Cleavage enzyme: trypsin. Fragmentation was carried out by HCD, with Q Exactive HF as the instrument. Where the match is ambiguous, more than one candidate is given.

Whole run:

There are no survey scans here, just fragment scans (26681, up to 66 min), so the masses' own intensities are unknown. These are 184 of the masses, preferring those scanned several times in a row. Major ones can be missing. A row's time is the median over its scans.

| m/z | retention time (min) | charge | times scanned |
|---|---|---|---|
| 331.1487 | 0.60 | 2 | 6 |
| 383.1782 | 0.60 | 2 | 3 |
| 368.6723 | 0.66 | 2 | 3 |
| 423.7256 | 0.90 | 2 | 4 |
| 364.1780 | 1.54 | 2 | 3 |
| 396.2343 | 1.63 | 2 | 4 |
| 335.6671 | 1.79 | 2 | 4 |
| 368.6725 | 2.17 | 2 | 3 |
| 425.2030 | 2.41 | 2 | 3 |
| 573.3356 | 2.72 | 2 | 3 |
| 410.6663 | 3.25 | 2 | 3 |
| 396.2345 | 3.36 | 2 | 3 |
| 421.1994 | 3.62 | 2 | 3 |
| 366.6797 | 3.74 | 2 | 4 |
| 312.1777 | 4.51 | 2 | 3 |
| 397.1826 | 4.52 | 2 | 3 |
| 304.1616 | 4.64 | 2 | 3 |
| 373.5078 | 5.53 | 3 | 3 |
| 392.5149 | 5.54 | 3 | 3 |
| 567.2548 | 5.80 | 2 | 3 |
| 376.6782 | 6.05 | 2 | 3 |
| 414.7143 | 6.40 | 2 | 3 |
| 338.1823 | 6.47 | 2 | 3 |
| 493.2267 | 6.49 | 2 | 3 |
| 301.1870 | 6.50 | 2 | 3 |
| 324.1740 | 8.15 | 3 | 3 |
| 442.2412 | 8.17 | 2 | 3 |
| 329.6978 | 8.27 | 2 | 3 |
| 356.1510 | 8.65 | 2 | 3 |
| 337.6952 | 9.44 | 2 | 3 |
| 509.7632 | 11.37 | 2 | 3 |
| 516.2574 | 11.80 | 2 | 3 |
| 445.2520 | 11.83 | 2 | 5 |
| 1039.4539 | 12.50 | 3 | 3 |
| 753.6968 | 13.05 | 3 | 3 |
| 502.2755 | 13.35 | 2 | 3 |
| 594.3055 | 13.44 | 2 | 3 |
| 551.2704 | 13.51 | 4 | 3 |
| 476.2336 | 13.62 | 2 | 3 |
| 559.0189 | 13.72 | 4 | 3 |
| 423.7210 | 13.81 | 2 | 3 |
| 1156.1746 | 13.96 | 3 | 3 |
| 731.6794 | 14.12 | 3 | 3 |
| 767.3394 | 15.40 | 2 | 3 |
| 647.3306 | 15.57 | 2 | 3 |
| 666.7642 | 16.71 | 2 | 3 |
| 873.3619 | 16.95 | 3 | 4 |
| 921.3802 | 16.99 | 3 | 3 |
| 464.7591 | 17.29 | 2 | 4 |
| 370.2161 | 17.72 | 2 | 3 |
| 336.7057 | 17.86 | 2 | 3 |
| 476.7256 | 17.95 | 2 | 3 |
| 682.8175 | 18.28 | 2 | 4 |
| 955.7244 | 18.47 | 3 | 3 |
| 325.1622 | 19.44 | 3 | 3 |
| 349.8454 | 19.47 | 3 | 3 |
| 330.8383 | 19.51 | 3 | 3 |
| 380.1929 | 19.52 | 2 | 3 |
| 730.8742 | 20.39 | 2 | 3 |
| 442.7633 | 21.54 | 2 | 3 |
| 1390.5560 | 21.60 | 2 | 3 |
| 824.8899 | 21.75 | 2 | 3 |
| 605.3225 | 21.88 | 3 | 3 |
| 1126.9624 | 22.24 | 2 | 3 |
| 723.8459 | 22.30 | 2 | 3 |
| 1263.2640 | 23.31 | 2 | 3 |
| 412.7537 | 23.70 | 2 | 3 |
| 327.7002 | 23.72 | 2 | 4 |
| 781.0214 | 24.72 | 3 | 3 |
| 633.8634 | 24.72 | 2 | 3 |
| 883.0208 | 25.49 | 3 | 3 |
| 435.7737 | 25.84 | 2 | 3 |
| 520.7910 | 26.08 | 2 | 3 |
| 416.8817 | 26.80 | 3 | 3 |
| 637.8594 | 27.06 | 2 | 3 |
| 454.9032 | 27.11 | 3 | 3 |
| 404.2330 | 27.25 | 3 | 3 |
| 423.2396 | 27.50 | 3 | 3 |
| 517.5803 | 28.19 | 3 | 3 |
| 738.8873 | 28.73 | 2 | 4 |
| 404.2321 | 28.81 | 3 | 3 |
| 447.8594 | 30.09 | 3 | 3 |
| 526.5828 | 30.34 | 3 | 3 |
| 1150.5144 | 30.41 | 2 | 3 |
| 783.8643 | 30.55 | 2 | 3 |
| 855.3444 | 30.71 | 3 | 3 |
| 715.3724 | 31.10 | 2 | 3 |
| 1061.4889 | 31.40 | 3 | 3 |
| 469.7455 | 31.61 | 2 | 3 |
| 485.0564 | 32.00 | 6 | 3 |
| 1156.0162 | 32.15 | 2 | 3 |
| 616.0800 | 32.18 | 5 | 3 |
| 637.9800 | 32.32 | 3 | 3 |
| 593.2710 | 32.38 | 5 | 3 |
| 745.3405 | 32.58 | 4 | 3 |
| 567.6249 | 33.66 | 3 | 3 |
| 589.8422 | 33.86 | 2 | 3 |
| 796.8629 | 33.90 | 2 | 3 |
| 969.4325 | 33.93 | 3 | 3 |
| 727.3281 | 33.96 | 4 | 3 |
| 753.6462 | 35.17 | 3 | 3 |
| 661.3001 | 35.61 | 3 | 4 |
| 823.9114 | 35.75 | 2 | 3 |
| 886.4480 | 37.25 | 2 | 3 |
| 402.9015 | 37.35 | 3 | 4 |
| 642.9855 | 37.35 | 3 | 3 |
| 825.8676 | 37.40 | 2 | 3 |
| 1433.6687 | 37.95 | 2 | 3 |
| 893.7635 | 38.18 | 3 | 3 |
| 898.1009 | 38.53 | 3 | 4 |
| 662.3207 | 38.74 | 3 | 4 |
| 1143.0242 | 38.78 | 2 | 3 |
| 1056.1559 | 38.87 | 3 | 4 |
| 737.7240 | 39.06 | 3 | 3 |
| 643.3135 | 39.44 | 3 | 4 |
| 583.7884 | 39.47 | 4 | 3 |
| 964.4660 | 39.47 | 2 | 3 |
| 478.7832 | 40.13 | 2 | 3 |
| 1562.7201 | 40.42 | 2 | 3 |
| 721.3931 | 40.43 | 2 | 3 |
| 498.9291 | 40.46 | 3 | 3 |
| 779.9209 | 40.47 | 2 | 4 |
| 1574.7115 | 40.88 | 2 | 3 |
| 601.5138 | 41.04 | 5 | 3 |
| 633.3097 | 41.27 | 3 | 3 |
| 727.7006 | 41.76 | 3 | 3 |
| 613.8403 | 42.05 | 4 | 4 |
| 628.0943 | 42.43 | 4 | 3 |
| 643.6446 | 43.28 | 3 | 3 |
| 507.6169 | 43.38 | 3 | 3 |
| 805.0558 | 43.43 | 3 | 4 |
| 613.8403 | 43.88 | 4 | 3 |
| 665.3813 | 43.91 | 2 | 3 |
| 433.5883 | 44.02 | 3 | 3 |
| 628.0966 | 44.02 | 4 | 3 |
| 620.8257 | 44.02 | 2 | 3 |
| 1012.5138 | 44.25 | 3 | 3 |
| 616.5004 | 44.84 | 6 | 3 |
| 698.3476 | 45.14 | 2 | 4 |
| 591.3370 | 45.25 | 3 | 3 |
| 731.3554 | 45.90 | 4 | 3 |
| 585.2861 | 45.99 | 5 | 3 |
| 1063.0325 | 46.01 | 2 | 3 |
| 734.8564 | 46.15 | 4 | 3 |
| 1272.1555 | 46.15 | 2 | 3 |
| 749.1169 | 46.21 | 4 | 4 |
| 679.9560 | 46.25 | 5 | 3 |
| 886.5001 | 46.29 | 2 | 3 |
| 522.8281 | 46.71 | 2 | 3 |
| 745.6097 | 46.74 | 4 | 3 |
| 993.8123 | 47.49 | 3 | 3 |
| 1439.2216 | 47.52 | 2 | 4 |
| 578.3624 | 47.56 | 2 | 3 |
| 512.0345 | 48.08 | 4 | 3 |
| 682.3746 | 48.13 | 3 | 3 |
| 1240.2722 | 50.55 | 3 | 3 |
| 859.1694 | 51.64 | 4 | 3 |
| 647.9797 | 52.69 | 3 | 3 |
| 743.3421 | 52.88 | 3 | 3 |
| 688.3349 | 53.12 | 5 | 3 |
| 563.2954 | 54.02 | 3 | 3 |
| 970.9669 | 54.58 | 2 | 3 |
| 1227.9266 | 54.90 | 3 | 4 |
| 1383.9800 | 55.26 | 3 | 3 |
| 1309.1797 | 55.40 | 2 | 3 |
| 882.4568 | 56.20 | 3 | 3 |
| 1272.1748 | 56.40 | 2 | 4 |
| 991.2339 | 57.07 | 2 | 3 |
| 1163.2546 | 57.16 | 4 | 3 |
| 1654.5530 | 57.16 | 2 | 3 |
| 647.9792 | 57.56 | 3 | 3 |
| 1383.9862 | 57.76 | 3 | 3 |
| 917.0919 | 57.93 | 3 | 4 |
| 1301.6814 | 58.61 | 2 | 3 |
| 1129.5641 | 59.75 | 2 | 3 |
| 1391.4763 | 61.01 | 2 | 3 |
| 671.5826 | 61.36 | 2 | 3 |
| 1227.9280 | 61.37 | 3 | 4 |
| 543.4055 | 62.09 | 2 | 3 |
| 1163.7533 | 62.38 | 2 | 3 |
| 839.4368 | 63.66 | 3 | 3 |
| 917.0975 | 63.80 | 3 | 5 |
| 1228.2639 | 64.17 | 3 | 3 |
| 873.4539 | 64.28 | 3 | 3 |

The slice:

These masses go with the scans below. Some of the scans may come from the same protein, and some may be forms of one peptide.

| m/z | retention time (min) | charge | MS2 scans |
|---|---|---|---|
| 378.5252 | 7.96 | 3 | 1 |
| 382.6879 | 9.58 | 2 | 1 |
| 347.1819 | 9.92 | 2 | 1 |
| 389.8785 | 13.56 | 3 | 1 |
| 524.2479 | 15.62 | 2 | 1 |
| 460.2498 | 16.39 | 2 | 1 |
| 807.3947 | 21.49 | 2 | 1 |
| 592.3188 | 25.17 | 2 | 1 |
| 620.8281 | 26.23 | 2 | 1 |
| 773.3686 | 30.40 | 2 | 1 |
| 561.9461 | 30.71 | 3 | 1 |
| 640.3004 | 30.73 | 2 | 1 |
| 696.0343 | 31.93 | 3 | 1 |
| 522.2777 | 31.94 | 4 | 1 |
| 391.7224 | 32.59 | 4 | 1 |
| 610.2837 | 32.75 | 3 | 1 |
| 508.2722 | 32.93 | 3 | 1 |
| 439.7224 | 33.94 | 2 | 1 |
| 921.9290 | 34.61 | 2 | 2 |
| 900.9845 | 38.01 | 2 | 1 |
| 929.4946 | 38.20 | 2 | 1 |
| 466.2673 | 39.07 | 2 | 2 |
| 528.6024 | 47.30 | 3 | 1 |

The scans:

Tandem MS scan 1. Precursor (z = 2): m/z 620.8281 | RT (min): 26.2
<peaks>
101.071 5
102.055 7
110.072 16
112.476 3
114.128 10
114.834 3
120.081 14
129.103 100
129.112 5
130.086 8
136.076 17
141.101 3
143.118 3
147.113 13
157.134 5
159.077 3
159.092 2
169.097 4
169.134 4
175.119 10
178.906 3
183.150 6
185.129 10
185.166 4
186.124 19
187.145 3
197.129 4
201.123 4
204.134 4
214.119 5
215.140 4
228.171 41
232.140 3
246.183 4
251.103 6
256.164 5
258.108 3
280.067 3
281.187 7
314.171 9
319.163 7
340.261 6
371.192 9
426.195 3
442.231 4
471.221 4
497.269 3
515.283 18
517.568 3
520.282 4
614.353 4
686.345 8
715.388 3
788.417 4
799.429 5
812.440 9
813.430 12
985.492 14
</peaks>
Proposed peptide: [+57.0215]-VVDALGNPVDGK
Assignment confidence: 0.75
Other contenders: another sequence or form (0.25)
Annotation: 129.103 = a1; 130.086 = y1-17; 147.113 = y1; 157.134 = internal AL-28; 169.134 = internal PV-28; 185.129 = internal AL; 186.124 = y2-18; 197.129 = internal PV; 204.134 = y2; 228.171 = a2; 256.164 = b2; 319.163 = y3; 371.192 = b3; 442.231 = b4; 497.269 = y5-18; 515.283 = y5; 686.345 = y7; 799.429 = y8; 985.492 = y10

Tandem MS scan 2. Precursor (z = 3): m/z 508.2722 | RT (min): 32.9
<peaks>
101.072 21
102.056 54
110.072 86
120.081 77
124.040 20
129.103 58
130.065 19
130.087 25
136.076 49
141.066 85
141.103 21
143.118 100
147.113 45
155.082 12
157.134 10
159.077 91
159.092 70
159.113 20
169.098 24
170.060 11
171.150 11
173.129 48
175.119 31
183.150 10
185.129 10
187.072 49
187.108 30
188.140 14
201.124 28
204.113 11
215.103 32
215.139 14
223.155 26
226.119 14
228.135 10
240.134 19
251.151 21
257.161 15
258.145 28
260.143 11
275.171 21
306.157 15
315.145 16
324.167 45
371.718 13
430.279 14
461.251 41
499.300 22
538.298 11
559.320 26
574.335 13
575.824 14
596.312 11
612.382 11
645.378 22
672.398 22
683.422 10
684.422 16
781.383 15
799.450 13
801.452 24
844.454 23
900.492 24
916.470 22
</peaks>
Proposed peptide: GESVHITGPAIWQK
Assignment confidence: 0.99
Annotation: 101.072 = Q immonium; 102.056 = E immonium; 110.072 = H immonium; 129.103 = y1-18; 130.087 = y1-17; 147.113 = y1; 159.077 = a2; 159.092 = W immonium; 187.072 = b2; 226.119 = internal GPA; 257.161 = y2-18; 258.145 = y2-17; 275.171 = y2; 306.157 = internal SVH-18; 324.167 = internal SVH; 371.718 = y6^2; 461.251 = y3; 574.335 = y4; 575.824 = y10^2; 645.378 = y5; 781.383 = b8; 799.450 = y7; 900.492 = y8

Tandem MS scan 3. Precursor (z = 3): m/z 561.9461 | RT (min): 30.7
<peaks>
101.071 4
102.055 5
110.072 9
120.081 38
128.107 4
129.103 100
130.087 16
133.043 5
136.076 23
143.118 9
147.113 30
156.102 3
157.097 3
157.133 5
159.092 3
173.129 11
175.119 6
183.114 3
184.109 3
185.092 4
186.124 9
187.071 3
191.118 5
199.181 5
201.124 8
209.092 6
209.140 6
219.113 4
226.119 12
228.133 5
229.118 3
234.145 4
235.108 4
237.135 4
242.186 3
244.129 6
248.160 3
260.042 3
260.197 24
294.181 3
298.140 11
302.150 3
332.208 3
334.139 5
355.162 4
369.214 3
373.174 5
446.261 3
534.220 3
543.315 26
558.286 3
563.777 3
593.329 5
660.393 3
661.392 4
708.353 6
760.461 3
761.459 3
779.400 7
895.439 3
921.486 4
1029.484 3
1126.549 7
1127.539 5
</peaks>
Proposed peptide: unassigned

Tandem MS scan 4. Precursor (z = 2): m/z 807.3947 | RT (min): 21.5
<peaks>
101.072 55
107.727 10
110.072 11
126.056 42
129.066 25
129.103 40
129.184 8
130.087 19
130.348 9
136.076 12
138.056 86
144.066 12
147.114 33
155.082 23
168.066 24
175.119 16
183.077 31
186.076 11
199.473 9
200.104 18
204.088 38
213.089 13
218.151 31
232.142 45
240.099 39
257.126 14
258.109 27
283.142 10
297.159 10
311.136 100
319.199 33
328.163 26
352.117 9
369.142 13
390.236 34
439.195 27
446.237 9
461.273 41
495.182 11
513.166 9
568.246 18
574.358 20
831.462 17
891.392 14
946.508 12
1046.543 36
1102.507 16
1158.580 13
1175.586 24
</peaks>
Proposed peptide: [-17.0265]-QAQQETNEQIAATAK
Assignment confidence: 0.99
Annotation: 101.072 = Q immonium; 129.103 = y1-18; 130.087 = y1-17; 147.114 = y1; 155.082 = a2; 183.077 = b2; 200.104 = internal AQ; 218.151 = y2; 240.099 = internal QE-18; 257.126 = internal QQ; 258.109 = internal QE; 283.142 = a3; 311.136 = b3; 319.199 = y3; 328.163 = internal AQQ; 390.236 = y4; 439.195 = b4; 461.273 = y5; 574.358 = y6; 831.462 = y8; 1046.543 = y10; 1175.586 = y11

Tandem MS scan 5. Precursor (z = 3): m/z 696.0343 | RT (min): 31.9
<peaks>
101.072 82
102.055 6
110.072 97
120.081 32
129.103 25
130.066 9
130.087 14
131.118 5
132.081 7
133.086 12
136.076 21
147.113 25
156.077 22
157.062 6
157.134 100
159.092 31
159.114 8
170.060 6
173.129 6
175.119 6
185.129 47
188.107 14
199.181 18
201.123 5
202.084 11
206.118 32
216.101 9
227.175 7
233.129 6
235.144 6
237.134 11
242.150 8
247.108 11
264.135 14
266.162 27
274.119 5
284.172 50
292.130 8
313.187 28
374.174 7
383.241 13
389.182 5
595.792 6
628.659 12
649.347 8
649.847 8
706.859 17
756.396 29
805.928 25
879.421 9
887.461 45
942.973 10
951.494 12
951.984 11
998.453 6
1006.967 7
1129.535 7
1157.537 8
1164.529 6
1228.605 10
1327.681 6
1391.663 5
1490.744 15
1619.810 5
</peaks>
Proposed peptide: ALQYVVDNDRDSLTIVHK
Assignment confidence: 0.99
Annotation: 101.072 = Q immonium; 110.072 = H immonium; 129.103 = y1-18; 130.087 = y1-17; 136.076 = Y immonium; 147.113 = y1; 157.134 = a2; 173.129 = internal SL-28; 185.129 = b2; 201.123 = internal SL; 237.134 = internal VH; 242.150 = internal LQ; 264.135 = internal QY-28; 266.162 = y2-18; 284.172 = y2; 292.130 = internal QY; 313.187 = b3; 383.241 = y3; 649.347 = y11^2; 649.847 = y11^2 iso1; 706.859 = y12^2; 756.396 = y13^2; 805.928 = y14^2; 887.461 = y15^2; 942.973 = y16-17^2; 951.494 = y16^2

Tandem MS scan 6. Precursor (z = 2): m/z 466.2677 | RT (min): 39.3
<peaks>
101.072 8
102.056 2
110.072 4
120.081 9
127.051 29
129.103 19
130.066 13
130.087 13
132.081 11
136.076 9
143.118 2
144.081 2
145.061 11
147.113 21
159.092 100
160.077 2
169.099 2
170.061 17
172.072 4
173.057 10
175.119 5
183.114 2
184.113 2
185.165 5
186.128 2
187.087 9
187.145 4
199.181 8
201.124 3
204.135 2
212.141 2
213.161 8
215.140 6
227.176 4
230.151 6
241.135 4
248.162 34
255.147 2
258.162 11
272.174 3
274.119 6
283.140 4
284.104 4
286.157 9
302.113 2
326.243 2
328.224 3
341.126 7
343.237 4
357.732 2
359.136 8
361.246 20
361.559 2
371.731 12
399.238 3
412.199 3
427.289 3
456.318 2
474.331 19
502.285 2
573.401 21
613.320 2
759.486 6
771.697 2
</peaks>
Proposed peptide: GDWVILTK
Assignment confidence: 0.99
Annotation: 129.103 = y1-18; 130.087 = y1-17; 145.061 = a2; 147.113 = y1; 159.092 = W immonium; 173.057 = b2; 185.165 = internal VI-28; 187.145 = internal LT-28; 199.181 = internal IL-28; 213.161 = internal VI; 215.140 = internal LT; 227.176 = internal IL; 230.151 = y2-18; 248.162 = y2; 258.162 = internal WV-28; 274.119 = internal DW-28; 286.157 = internal WV; 302.113 = internal DW; 326.243 = internal VIL; 328.224 = internal ILT; 341.126 = b3-18; 343.237 = y3-18; 359.136 = b3; 361.246 = y3; 371.731 = y6-17^2; 399.238 = internal WVI; 456.318 = y4-18; 474.331 = y4; 573.401 = y5; 759.486 = y6

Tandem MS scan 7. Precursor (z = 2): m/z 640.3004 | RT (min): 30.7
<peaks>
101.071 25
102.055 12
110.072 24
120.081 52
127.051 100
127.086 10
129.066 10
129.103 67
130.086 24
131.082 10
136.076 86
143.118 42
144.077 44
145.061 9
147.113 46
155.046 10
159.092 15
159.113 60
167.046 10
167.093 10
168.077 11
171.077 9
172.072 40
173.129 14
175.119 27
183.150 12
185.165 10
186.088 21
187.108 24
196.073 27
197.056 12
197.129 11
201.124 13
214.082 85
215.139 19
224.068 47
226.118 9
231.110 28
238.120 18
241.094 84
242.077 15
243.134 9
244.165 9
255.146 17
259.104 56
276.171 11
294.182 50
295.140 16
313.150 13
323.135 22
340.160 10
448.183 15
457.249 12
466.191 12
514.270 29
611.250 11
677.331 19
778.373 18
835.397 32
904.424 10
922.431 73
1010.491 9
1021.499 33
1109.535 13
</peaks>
Proposed peptide: [+57.0215]-NSVSGTYGYFK
Assignment confidence: 0.90
Annotation: 120.081 = F immonium; 127.051 = internal SG-18; 129.103 = y1-18; 130.086 = y1-17; 136.076 = Y immonium; 144.077 = a1; 145.061 = internal SG; 147.113 = y1; 159.113 = internal SV-28; 172.072 = b1; 187.108 = internal SV; 231.110 = a2; 241.094 = b2-18; 242.077 = b2-17; 259.104 = b2; 276.171 = y2-18; 294.182 = y2; 340.160 = b3-18; 457.249 = y3; 514.270 = y4; 677.331 = y5; 778.373 = y6; 835.397 = y7; 904.424 = y8-18; 922.431 = y8; 1021.499 = y9

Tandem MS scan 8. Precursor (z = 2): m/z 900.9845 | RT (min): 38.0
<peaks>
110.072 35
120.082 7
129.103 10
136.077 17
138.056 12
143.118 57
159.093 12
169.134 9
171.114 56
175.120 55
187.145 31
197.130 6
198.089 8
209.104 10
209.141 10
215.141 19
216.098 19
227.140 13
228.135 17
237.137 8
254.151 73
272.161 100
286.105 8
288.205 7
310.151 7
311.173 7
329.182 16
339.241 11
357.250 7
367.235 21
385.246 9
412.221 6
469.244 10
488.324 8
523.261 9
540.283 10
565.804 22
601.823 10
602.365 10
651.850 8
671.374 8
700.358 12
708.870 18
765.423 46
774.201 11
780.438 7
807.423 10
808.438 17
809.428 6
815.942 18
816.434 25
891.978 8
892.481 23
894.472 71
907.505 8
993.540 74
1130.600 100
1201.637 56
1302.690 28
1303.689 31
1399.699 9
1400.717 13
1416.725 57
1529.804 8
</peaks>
Proposed peptide: GITINTAHVEYNSLIR
Assignment confidence: 0.99
Annotation: 110.072 = H immonium; 136.077 = Y immonium; 143.118 = a2; 171.114 = b2; 175.120 = y1; 187.145 = internal IT-28; 197.130 = internal IT-18; 198.089 = internal NT-18; 209.104 = internal AH; 209.141 = internal HV-28; 215.141 = internal IT; 216.098 = internal NT; 228.135 = internal IN; 237.137 = internal HV; 254.151 = b3-18; 272.161 = b3; 288.205 = y2; 310.151 = internal TAH; 311.173 = internal TIN-18; 329.182 = internal TIN; 357.250 = a4; 367.235 = b4-18; 385.246 = b4; 488.324 = y4; 565.804 = y9^2; 602.365 = y5; 651.850 = y11^2; 671.374 = b7; 700.358 = y12-17^2; 708.870 = y12^2; 765.423 = y6; 780.438 = a8; 807.423 = y14-17^2; 808.438 = b8; 815.942 = y14^2; 891.978 = p-18^2; 892.481 = p-17^2; 894.472 = y7; 907.505 = b9; 993.540 = y8; 1130.600 = y9; 1201.637 = y10; 1302.690 = y11; 1303.689 = y11 iso1; 1399.699 = y12-17; 1416.725 = y12; 1529.804 = y13

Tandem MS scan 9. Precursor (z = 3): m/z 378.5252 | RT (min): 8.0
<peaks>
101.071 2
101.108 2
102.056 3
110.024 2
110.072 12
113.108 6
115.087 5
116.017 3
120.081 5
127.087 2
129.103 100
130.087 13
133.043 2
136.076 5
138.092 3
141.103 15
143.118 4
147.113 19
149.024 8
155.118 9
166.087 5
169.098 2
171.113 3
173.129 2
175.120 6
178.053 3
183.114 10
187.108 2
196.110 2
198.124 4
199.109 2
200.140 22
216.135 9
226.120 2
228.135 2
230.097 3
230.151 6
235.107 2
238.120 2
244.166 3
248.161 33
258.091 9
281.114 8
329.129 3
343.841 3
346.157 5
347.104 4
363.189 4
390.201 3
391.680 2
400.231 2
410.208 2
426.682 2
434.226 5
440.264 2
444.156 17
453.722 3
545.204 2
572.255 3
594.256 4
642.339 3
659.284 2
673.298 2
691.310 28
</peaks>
Proposed peptide: NLSKPC[+57.0215]ADTK
Assignment confidence: 0.99
Annotation: 101.108 = K immonium; 129.103 = y1-18; 130.087 = y1-17; 133.043 = C(cam) immonium; 147.113 = y1; 200.140 = a2; 228.135 = b2; 230.151 = y2-18; 248.161 = y2; 329.129 = internal PC[+57.0215]A; 346.157 = y6^2; 347.104 = internal C[+57.0215]AD; 363.189 = y3; 410.208 = y7^2; 434.226 = y4; 444.156 = internal PC[+57.0215]AD; 453.722 = y8^2; 545.204 = internal PC[+57.0215]ADT; 594.256 = y5; 673.298 = y6-18; 691.310 = y6

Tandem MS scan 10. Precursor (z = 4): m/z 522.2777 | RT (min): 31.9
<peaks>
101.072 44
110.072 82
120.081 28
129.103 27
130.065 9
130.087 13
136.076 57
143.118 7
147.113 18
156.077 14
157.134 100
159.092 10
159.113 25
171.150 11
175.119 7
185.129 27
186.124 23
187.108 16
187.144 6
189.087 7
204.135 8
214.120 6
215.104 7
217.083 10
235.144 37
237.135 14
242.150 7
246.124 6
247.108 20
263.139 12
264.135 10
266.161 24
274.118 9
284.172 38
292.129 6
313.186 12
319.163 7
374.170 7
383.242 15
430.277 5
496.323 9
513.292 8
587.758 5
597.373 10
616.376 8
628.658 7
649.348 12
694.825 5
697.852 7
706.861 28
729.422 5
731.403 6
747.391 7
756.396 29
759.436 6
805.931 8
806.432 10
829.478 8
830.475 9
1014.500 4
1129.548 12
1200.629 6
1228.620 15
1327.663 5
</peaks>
The same neutral mass as scan 5, at another charge and at about the same time. Shared peaks include that scan's b3, y1, y2, y3, y11^2, y12^2, y13^2 and y14^2.
Proposed peptide: ALQYVVDNDRDSLTIVHK
Assignment confidence: 0.99
Annotation: 101.072 = Q immonium; 110.072 = H immonium; 129.103 = y1-18; 130.087 = y1-17; 136.076 = Y immonium; 147.113 = y1; 157.134 = a2; 185.129 = b2; 187.108 = internal VD-28; 215.104 = internal VD; 235.144 = internal YV-28; 237.135 = internal VH; 242.150 = internal LQ; 263.139 = internal YV; 264.135 = internal QY-28; 266.161 = y2-18; 284.172 = y2; 292.129 = internal QY; 313.186 = b3; 383.242 = y3; 496.323 = y4; 597.373 = y5; 649.348 = y11^2; 697.852 = y12-18^2; 706.861 = y12^2; 747.391 = y13-18^2; 756.396 = y13^2; 805.931 = y14^2; 806.432 = y14^2 iso1

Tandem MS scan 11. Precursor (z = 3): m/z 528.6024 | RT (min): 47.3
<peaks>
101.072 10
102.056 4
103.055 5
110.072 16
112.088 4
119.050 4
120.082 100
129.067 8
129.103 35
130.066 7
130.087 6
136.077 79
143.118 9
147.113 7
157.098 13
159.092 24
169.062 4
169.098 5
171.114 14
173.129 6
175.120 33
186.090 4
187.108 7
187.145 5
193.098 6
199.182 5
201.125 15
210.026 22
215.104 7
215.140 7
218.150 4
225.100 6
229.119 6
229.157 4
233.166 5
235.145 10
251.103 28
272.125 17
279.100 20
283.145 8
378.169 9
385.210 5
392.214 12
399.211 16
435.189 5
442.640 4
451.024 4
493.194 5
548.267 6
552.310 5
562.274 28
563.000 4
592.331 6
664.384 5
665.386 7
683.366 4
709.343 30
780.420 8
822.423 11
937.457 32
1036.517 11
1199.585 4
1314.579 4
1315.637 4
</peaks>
Proposed peptide: LGVDYVDIFYSHR
Assignment confidence: 0.99
Annotation: 110.072 = H immonium; 112.088 = R-17 immonium; 120.082 = F immonium; 129.103 = internal GV-28; 136.077 = Y immonium; 143.118 = a2; 157.098 = internal GV; 171.114 = b2; 175.120 = y1; 187.108 = internal VD-28; 201.125 = internal DI-28; 215.104 = internal VD; 225.100 = internal SH; 229.119 = internal DI; 251.103 = internal YS; 272.125 = internal GVD; 279.100 = internal DY; 378.169 = internal VDY; 385.210 = b4; 399.211 = y3; 435.189 = internal GVDY; 493.194 = internal DYVD; 548.267 = b5; 562.274 = y4; 709.343 = y5; 822.423 = y6; 937.457 = y7; 1036.517 = y8; 1199.585 = y9

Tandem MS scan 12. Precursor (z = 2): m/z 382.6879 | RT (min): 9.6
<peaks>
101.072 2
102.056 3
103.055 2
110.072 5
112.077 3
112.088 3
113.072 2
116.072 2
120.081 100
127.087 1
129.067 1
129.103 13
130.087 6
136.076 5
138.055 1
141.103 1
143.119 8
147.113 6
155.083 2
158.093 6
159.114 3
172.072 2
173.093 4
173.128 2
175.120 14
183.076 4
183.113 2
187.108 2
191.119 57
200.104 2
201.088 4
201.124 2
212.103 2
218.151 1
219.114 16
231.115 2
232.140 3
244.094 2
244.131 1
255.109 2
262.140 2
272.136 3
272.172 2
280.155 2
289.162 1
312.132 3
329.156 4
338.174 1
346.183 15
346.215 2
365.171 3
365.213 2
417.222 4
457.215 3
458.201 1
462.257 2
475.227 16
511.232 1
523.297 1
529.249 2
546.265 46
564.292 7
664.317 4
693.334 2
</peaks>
Proposed peptide: AFAEGNR
Assignment confidence: 0.99
Annotation: 102.056 = E immonium; 112.088 = R-17 immonium; 120.081 = F immonium; 158.093 = y1-17; 172.072 = internal GN; 173.093 = internal AE-28; 175.120 = y1; 183.076 = internal AE-18; 191.119 = a2; 201.088 = internal AE; 219.114 = b2; 289.162 = y2; 329.156 = y3-17; 346.183 = y3; 457.215 = y4-18; 458.201 = b5-18; 475.227 = y4; 546.265 = y5; 693.334 = y6

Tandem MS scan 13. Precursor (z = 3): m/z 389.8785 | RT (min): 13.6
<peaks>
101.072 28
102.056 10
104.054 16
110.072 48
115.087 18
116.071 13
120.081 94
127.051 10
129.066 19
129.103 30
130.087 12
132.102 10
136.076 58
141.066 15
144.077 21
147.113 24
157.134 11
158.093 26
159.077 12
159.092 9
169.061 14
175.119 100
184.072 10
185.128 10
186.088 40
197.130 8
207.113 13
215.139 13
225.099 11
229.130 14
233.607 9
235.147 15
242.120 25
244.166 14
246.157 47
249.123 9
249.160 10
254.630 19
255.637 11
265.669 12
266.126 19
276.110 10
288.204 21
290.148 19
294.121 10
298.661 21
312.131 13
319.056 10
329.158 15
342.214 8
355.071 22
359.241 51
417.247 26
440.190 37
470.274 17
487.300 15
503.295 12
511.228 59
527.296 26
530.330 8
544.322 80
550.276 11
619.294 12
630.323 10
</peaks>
Proposed peptide: SSHQAIGQLAR
Assignment confidence: 0.99
Annotation: 101.072 = Q immonium; 110.072 = H immonium; 158.093 = y1-17; 175.119 = y1; 229.130 = y2-17; 246.157 = y2; 294.121 = b3-18; 312.131 = b3; 342.214 = y3-17; 359.241 = y3; 440.190 = b4; 470.274 = y4-17; 487.300 = y4; 511.228 = b5; 527.296 = y5-17; 544.322 = y5

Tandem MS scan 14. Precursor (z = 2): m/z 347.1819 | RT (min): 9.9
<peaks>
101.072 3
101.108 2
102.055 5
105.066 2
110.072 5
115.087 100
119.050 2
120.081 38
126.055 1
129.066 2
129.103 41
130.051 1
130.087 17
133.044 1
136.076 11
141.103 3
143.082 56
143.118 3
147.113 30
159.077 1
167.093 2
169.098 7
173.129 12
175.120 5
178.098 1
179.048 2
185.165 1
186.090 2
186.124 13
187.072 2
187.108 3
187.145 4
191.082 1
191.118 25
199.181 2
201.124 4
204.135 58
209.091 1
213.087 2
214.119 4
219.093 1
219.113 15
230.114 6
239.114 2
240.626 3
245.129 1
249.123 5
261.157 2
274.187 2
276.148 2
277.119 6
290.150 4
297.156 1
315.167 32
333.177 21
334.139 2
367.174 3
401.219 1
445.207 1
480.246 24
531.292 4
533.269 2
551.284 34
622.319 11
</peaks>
Proposed peptide: AAAFEGK
Assignment confidence: 0.99
Annotation: 101.108 = K immonium; 102.055 = E immonium; 115.087 = a2; 120.081 = F immonium; 129.103 = y1-18; 130.087 = y1-17; 143.082 = b2; 147.113 = y1; 159.077 = internal EG-28; 186.124 = a3; 187.072 = internal EG; 187.108 = y2-17; 191.118 = internal AF-28; 204.135 = y2; 214.119 = b3; 219.113 = internal AF; 240.626 = y4^2; 249.123 = internal FE-28; 276.148 = y5^2; 277.119 = internal FE; 290.150 = internal AAF; 315.167 = y3-18; 333.177 = y3; 334.139 = internal FEG; 480.246 = y4; 533.269 = y5-18; 551.284 = y5; 622.319 = y6

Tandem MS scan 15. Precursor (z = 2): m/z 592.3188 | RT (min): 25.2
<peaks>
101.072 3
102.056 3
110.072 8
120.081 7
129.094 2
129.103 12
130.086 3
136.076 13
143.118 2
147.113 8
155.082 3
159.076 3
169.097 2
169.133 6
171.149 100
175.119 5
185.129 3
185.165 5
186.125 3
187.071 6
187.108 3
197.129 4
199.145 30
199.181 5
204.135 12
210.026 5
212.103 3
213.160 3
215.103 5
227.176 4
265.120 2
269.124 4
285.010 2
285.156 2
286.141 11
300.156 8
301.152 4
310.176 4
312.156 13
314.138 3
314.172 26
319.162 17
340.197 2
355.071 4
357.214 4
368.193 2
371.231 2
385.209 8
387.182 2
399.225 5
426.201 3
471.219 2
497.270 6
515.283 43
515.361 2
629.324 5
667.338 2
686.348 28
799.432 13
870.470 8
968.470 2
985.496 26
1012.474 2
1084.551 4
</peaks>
Proposed peptide: VVDALGNPVDGK
Assignment confidence: 0.99
Annotation: 129.103 = y1-18; 130.086 = y1-17; 147.113 = y1; 159.076 = internal DA-28; 169.133 = internal PV-28; 171.149 = a2; 185.129 = internal AL; 186.125 = y2-18; 187.071 = internal DA; 187.108 = y2-17; 197.129 = internal PV; 199.145 = b2; 204.135 = y2; 212.103 = internal NP; 215.103 = internal VD; 269.124 = internal GNP; 285.156 = internal LGN; 286.141 = internal VDA; 300.156 = internal DAL; 301.152 = y3-18; 312.156 = internal PVD; 314.172 = b3; 319.162 = y3; 357.214 = a4; 368.193 = internal GNPV; 385.209 = b4; 399.225 = internal VDAL; 426.201 = internal NPVD; 497.270 = y5-18; 515.283 = y5; 629.324 = y6; 686.348 = y7; 799.432 = y8; 870.470 = y9; 968.470 = y10-17; 985.496 = y10

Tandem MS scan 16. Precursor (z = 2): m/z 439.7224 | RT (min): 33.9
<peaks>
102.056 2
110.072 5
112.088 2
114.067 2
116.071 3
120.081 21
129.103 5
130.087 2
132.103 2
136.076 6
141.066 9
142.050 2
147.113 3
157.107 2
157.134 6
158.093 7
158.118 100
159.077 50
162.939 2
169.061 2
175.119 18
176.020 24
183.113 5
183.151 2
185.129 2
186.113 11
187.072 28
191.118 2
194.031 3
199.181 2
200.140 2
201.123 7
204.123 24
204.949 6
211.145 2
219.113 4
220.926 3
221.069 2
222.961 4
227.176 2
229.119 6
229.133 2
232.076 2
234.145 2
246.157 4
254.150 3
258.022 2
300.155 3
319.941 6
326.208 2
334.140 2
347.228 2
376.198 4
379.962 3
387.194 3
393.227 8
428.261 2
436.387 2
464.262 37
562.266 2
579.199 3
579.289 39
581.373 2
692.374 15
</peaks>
Proposed peptide: DALDAFAR
Assignment confidence: 0.99
Annotation: 112.088 = R-17 immonium; 120.081 = F immonium; 157.107 = y1-18; 157.134 = internal AL-28; 158.093 = y1-17; 159.077 = a2; 169.061 = b2-18; 175.119 = y1; 185.129 = internal AL; 187.072 = b2; 191.118 = internal AF-28; 201.123 = internal LD-28; 219.113 = internal AF; 229.119 = internal LD; 229.133 = y2-17; 246.157 = y2; 300.155 = b3; 334.140 = internal DAF; 376.198 = y3-17; 393.227 = y3; 464.262 = y4; 562.266 = y5-17; 579.289 = y5; 692.374 = y6

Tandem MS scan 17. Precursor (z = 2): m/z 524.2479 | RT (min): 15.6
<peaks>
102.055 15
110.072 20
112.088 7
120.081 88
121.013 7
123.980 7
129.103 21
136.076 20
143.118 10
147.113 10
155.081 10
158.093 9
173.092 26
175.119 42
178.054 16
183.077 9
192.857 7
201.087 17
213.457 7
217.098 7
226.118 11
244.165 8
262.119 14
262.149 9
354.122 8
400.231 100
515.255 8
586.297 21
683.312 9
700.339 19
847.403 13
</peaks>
Proposed peptide: EAFNADPQR
Assignment confidence: 0.99
Annotation: 102.055 = a1; 112.088 = R-17 immonium; 120.081 = F immonium; 158.093 = y1-17; 173.092 = a2; 175.119 = y1; 183.077 = b2-18; 201.087 = b2; 226.118 = internal PQ; 262.119 = internal FN; 400.231 = y3; 515.255 = y4; 586.297 = y5; 683.312 = y6-17; 700.339 = y6; 847.403 = y7

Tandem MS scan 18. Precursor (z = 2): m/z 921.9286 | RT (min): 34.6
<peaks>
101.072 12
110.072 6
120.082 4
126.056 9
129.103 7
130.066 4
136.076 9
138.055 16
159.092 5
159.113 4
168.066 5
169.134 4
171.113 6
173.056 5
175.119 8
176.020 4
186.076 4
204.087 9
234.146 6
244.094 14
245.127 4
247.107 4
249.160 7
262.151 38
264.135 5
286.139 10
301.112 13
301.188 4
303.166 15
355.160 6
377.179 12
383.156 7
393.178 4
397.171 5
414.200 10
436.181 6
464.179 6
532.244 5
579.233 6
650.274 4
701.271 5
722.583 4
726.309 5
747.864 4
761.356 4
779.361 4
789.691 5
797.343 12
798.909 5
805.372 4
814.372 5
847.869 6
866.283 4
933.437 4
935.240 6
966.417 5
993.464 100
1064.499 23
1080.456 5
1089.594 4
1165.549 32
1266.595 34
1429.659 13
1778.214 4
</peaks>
Proposed peptide: not identified

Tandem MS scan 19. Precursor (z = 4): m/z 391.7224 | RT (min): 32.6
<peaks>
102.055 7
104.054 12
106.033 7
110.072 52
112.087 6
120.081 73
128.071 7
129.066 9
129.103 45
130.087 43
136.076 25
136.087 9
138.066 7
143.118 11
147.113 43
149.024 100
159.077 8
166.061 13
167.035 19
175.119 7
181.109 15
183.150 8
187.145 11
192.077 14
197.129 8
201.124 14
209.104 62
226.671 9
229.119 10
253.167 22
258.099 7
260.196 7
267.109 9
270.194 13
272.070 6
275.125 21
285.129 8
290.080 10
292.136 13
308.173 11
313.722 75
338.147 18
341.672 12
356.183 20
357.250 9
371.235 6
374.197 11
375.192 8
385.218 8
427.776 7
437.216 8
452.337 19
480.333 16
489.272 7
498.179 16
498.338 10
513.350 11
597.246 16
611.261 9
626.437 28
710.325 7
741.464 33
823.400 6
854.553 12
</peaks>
Proposed peptide: VAHEC[+57.0215]ILDLRPLK
Assignment confidence: 0.99
Annotation: 102.055 = E immonium; 110.072 = H immonium; 112.087 = R-17 immonium; 129.103 = y1-18; 130.087 = y1-17; 143.118 = a2; 147.113 = y1; 260.196 = y2; 308.173 = b3; 313.722 = y5^2; 338.147 = internal AHE; 357.250 = y3; 371.235 = y6^2; 385.218 = internal DLR; 427.776 = y7^2; 437.216 = b4; 480.333 = internal LRPL; 498.179 = internal AHEC[+57.0215]; 513.350 = y4; 597.246 = b5; 626.437 = y5; 710.325 = b6; 741.464 = y6; 854.553 = y7

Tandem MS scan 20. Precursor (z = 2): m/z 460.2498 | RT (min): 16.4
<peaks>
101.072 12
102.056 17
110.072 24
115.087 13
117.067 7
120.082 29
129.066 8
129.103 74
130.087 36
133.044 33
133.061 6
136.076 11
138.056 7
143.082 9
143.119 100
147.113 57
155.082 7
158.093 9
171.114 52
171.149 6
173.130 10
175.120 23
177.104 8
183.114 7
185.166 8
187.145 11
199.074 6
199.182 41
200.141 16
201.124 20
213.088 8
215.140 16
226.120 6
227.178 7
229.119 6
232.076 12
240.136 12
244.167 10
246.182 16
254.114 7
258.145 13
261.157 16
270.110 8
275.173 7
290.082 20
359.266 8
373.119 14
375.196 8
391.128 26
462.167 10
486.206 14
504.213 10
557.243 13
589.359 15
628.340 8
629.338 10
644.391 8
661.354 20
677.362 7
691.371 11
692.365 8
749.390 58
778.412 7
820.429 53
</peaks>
Proposed peptide: VAC[+57.0215]ETLVK
Assignment confidence: 0.99
Annotation: 102.056 = E immonium; 129.103 = y1-18; 130.087 = y1-17; 133.044 = C(cam) immonium; 143.119 = a2; 147.113 = y1; 171.114 = b2; 246.182 = y2; 359.266 = y3; 373.119 = internal C[+57.0215]ET-18; 375.196 = y6^2; 391.128 = internal C[+57.0215]ET; 462.167 = internal AC[+57.0215]ET; 504.213 = internal C[+57.0215]ETL; 589.359 = y5; 749.390 = y6; 820.429 = y7

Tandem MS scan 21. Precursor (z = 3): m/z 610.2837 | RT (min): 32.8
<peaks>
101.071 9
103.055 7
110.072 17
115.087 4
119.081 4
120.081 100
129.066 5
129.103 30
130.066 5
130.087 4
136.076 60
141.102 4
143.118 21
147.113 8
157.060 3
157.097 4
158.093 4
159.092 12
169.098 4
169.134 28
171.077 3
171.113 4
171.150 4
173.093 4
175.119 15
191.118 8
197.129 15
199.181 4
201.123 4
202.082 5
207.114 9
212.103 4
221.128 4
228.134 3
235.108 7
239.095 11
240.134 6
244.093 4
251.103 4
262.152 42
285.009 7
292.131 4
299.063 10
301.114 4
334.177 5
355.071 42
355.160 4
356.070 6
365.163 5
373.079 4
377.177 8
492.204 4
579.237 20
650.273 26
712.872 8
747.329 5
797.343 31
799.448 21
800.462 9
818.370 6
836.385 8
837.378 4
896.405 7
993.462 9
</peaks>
Proposed peptide: VGDQYTTAPVFASDDSR
Assignment confidence: 0.99
Annotation: 101.071 = Q immonium; 120.081 = F immonium; 129.103 = a2; 136.076 = Y immonium; 141.102 = internal AP-28; 157.097 = b2; 158.093 = y1-17; 169.098 = internal AP; 169.134 = internal PV-28; 173.093 = internal TA; 175.119 = y1; 197.129 = internal PV; 244.093 = internal DQ; 262.152 = y2; 292.131 = internal QY; 301.114 = internal GDQ; 377.177 = y3; 492.204 = y4; 579.237 = y5; 650.273 = y6; 747.329 = b7-18; 797.343 = y7; 818.370 = b8-18; 836.385 = b8; 896.405 = y8; 993.462 = y9

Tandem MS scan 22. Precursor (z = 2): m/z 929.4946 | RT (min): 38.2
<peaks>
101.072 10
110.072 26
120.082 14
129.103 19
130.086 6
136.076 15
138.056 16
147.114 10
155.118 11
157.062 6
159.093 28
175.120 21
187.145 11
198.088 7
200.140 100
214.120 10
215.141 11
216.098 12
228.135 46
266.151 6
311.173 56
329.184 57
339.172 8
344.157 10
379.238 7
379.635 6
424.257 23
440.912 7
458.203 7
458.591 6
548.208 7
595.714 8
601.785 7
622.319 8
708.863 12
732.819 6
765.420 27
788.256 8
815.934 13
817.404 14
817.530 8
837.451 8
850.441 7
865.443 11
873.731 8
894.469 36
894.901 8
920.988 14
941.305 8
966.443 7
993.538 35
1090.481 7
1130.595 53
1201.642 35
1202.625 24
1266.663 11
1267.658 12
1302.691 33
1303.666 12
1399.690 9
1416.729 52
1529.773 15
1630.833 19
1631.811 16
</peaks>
Relative to scan 8, the neutral mass is about 57.02 Da heavier. Recurring here: scan 8's y7, y8, y9, y10, y11, y12, y12^2 and y14^2. Moved by the same mass: scan 8's b2 to 228.135, b3 to 329.184, b8 to 865.443.
Proposed peptide: [+57.0215]-GITINTAHVEYNSLIR
Assignment confidence: 0.70
Other contenders: another sequence or form (0.30)
Annotation: 110.072 = H immonium; 136.076 = Y immonium; 175.120 = y1; 187.145 = internal IT-28; 198.088 = internal NT-18; 200.140 = a2; 215.141 = internal IT; 216.098 = internal NT; 228.135 = b2; 311.173 = b3-18; 329.184 = b3; 424.257 = b4-18; 708.863 = y12^2; 765.420 = y6; 815.934 = y14^2; 865.443 = b8; 894.469 = y7; 920.988 = p-17^2; 993.538 = y8; 1130.595 = y9; 1201.642 = y10; 1302.691 = y11; 1399.690 = y12-17; 1416.729 = y12; 1630.833 = y14

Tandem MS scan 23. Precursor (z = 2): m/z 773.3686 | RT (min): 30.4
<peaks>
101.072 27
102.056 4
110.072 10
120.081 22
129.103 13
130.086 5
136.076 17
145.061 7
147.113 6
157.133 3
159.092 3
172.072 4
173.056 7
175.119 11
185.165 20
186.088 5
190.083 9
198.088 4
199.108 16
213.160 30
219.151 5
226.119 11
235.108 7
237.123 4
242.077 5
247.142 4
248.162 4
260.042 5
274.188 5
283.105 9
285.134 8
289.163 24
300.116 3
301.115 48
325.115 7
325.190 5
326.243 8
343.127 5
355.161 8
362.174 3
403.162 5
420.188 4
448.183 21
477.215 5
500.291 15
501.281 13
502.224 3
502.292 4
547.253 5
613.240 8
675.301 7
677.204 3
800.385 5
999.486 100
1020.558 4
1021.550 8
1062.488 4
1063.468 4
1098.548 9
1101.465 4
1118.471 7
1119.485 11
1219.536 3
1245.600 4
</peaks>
Proposed peptide: DGQFVPQVAEADNR
Assignment confidence: 0.99
Annotation: 101.072 = Q immonium; 102.056 = E immonium; 120.081 = F immonium; 145.061 = a2; 173.056 = b2; 175.119 = y1; 186.088 = internal GQ; 219.151 = internal FV-28; 226.119 = internal PQ; 247.142 = internal FV; 283.105 = b3-18; 289.163 = y2; 301.115 = b3; 325.190 = internal VPQ; 420.188 = a4; 448.183 = b4; 547.253 = b5; 675.301 = y6; 999.486 = y9; 1098.548 = y10

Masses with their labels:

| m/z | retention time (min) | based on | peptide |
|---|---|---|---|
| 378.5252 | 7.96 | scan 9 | NLSKPC[+57.0215]ADTK |
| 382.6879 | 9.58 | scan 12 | AFAEGNR |
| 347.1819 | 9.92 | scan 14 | AAAFEGK |
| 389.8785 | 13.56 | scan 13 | SSHQAIGQLAR |
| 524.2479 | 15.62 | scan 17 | EAFNADPQR |
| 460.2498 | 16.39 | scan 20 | VAC[+57.0215]ETLVK |
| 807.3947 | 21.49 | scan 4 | [-17.0265]-QAQQETNEQIAATAK |
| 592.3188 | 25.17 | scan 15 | VVDALGNPVDGK |
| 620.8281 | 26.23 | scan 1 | [+57.0215]-VVDALGNPVDGK (uncertain) |
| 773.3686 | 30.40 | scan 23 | DGQFVPQVAEADNR |
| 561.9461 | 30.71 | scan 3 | not assigned |
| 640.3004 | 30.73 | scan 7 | [+57.0215]-NSVSGTYGYFK |
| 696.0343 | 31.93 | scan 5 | ALQYVVDNDRDSLTIVHK |
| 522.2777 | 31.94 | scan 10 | ALQYVVDNDRDSLTIVHK |
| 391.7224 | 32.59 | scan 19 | VAHEC[+57.0215]ILDLRPLK |
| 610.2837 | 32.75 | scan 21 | VGDQYTTAPVFASDDSR |
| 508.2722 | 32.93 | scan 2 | GESVHITGPAIWQK |
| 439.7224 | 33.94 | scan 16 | DALDAFAR |
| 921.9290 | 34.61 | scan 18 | not assigned |
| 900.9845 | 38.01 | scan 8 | GITINTAHVEYNSLIR |
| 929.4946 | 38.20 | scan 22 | [+57.0215]-GITINTAHVEYNSLIR (uncertain) |
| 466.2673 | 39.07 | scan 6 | GDWVILTK |
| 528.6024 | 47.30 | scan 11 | LGVDYVDIFYSHR |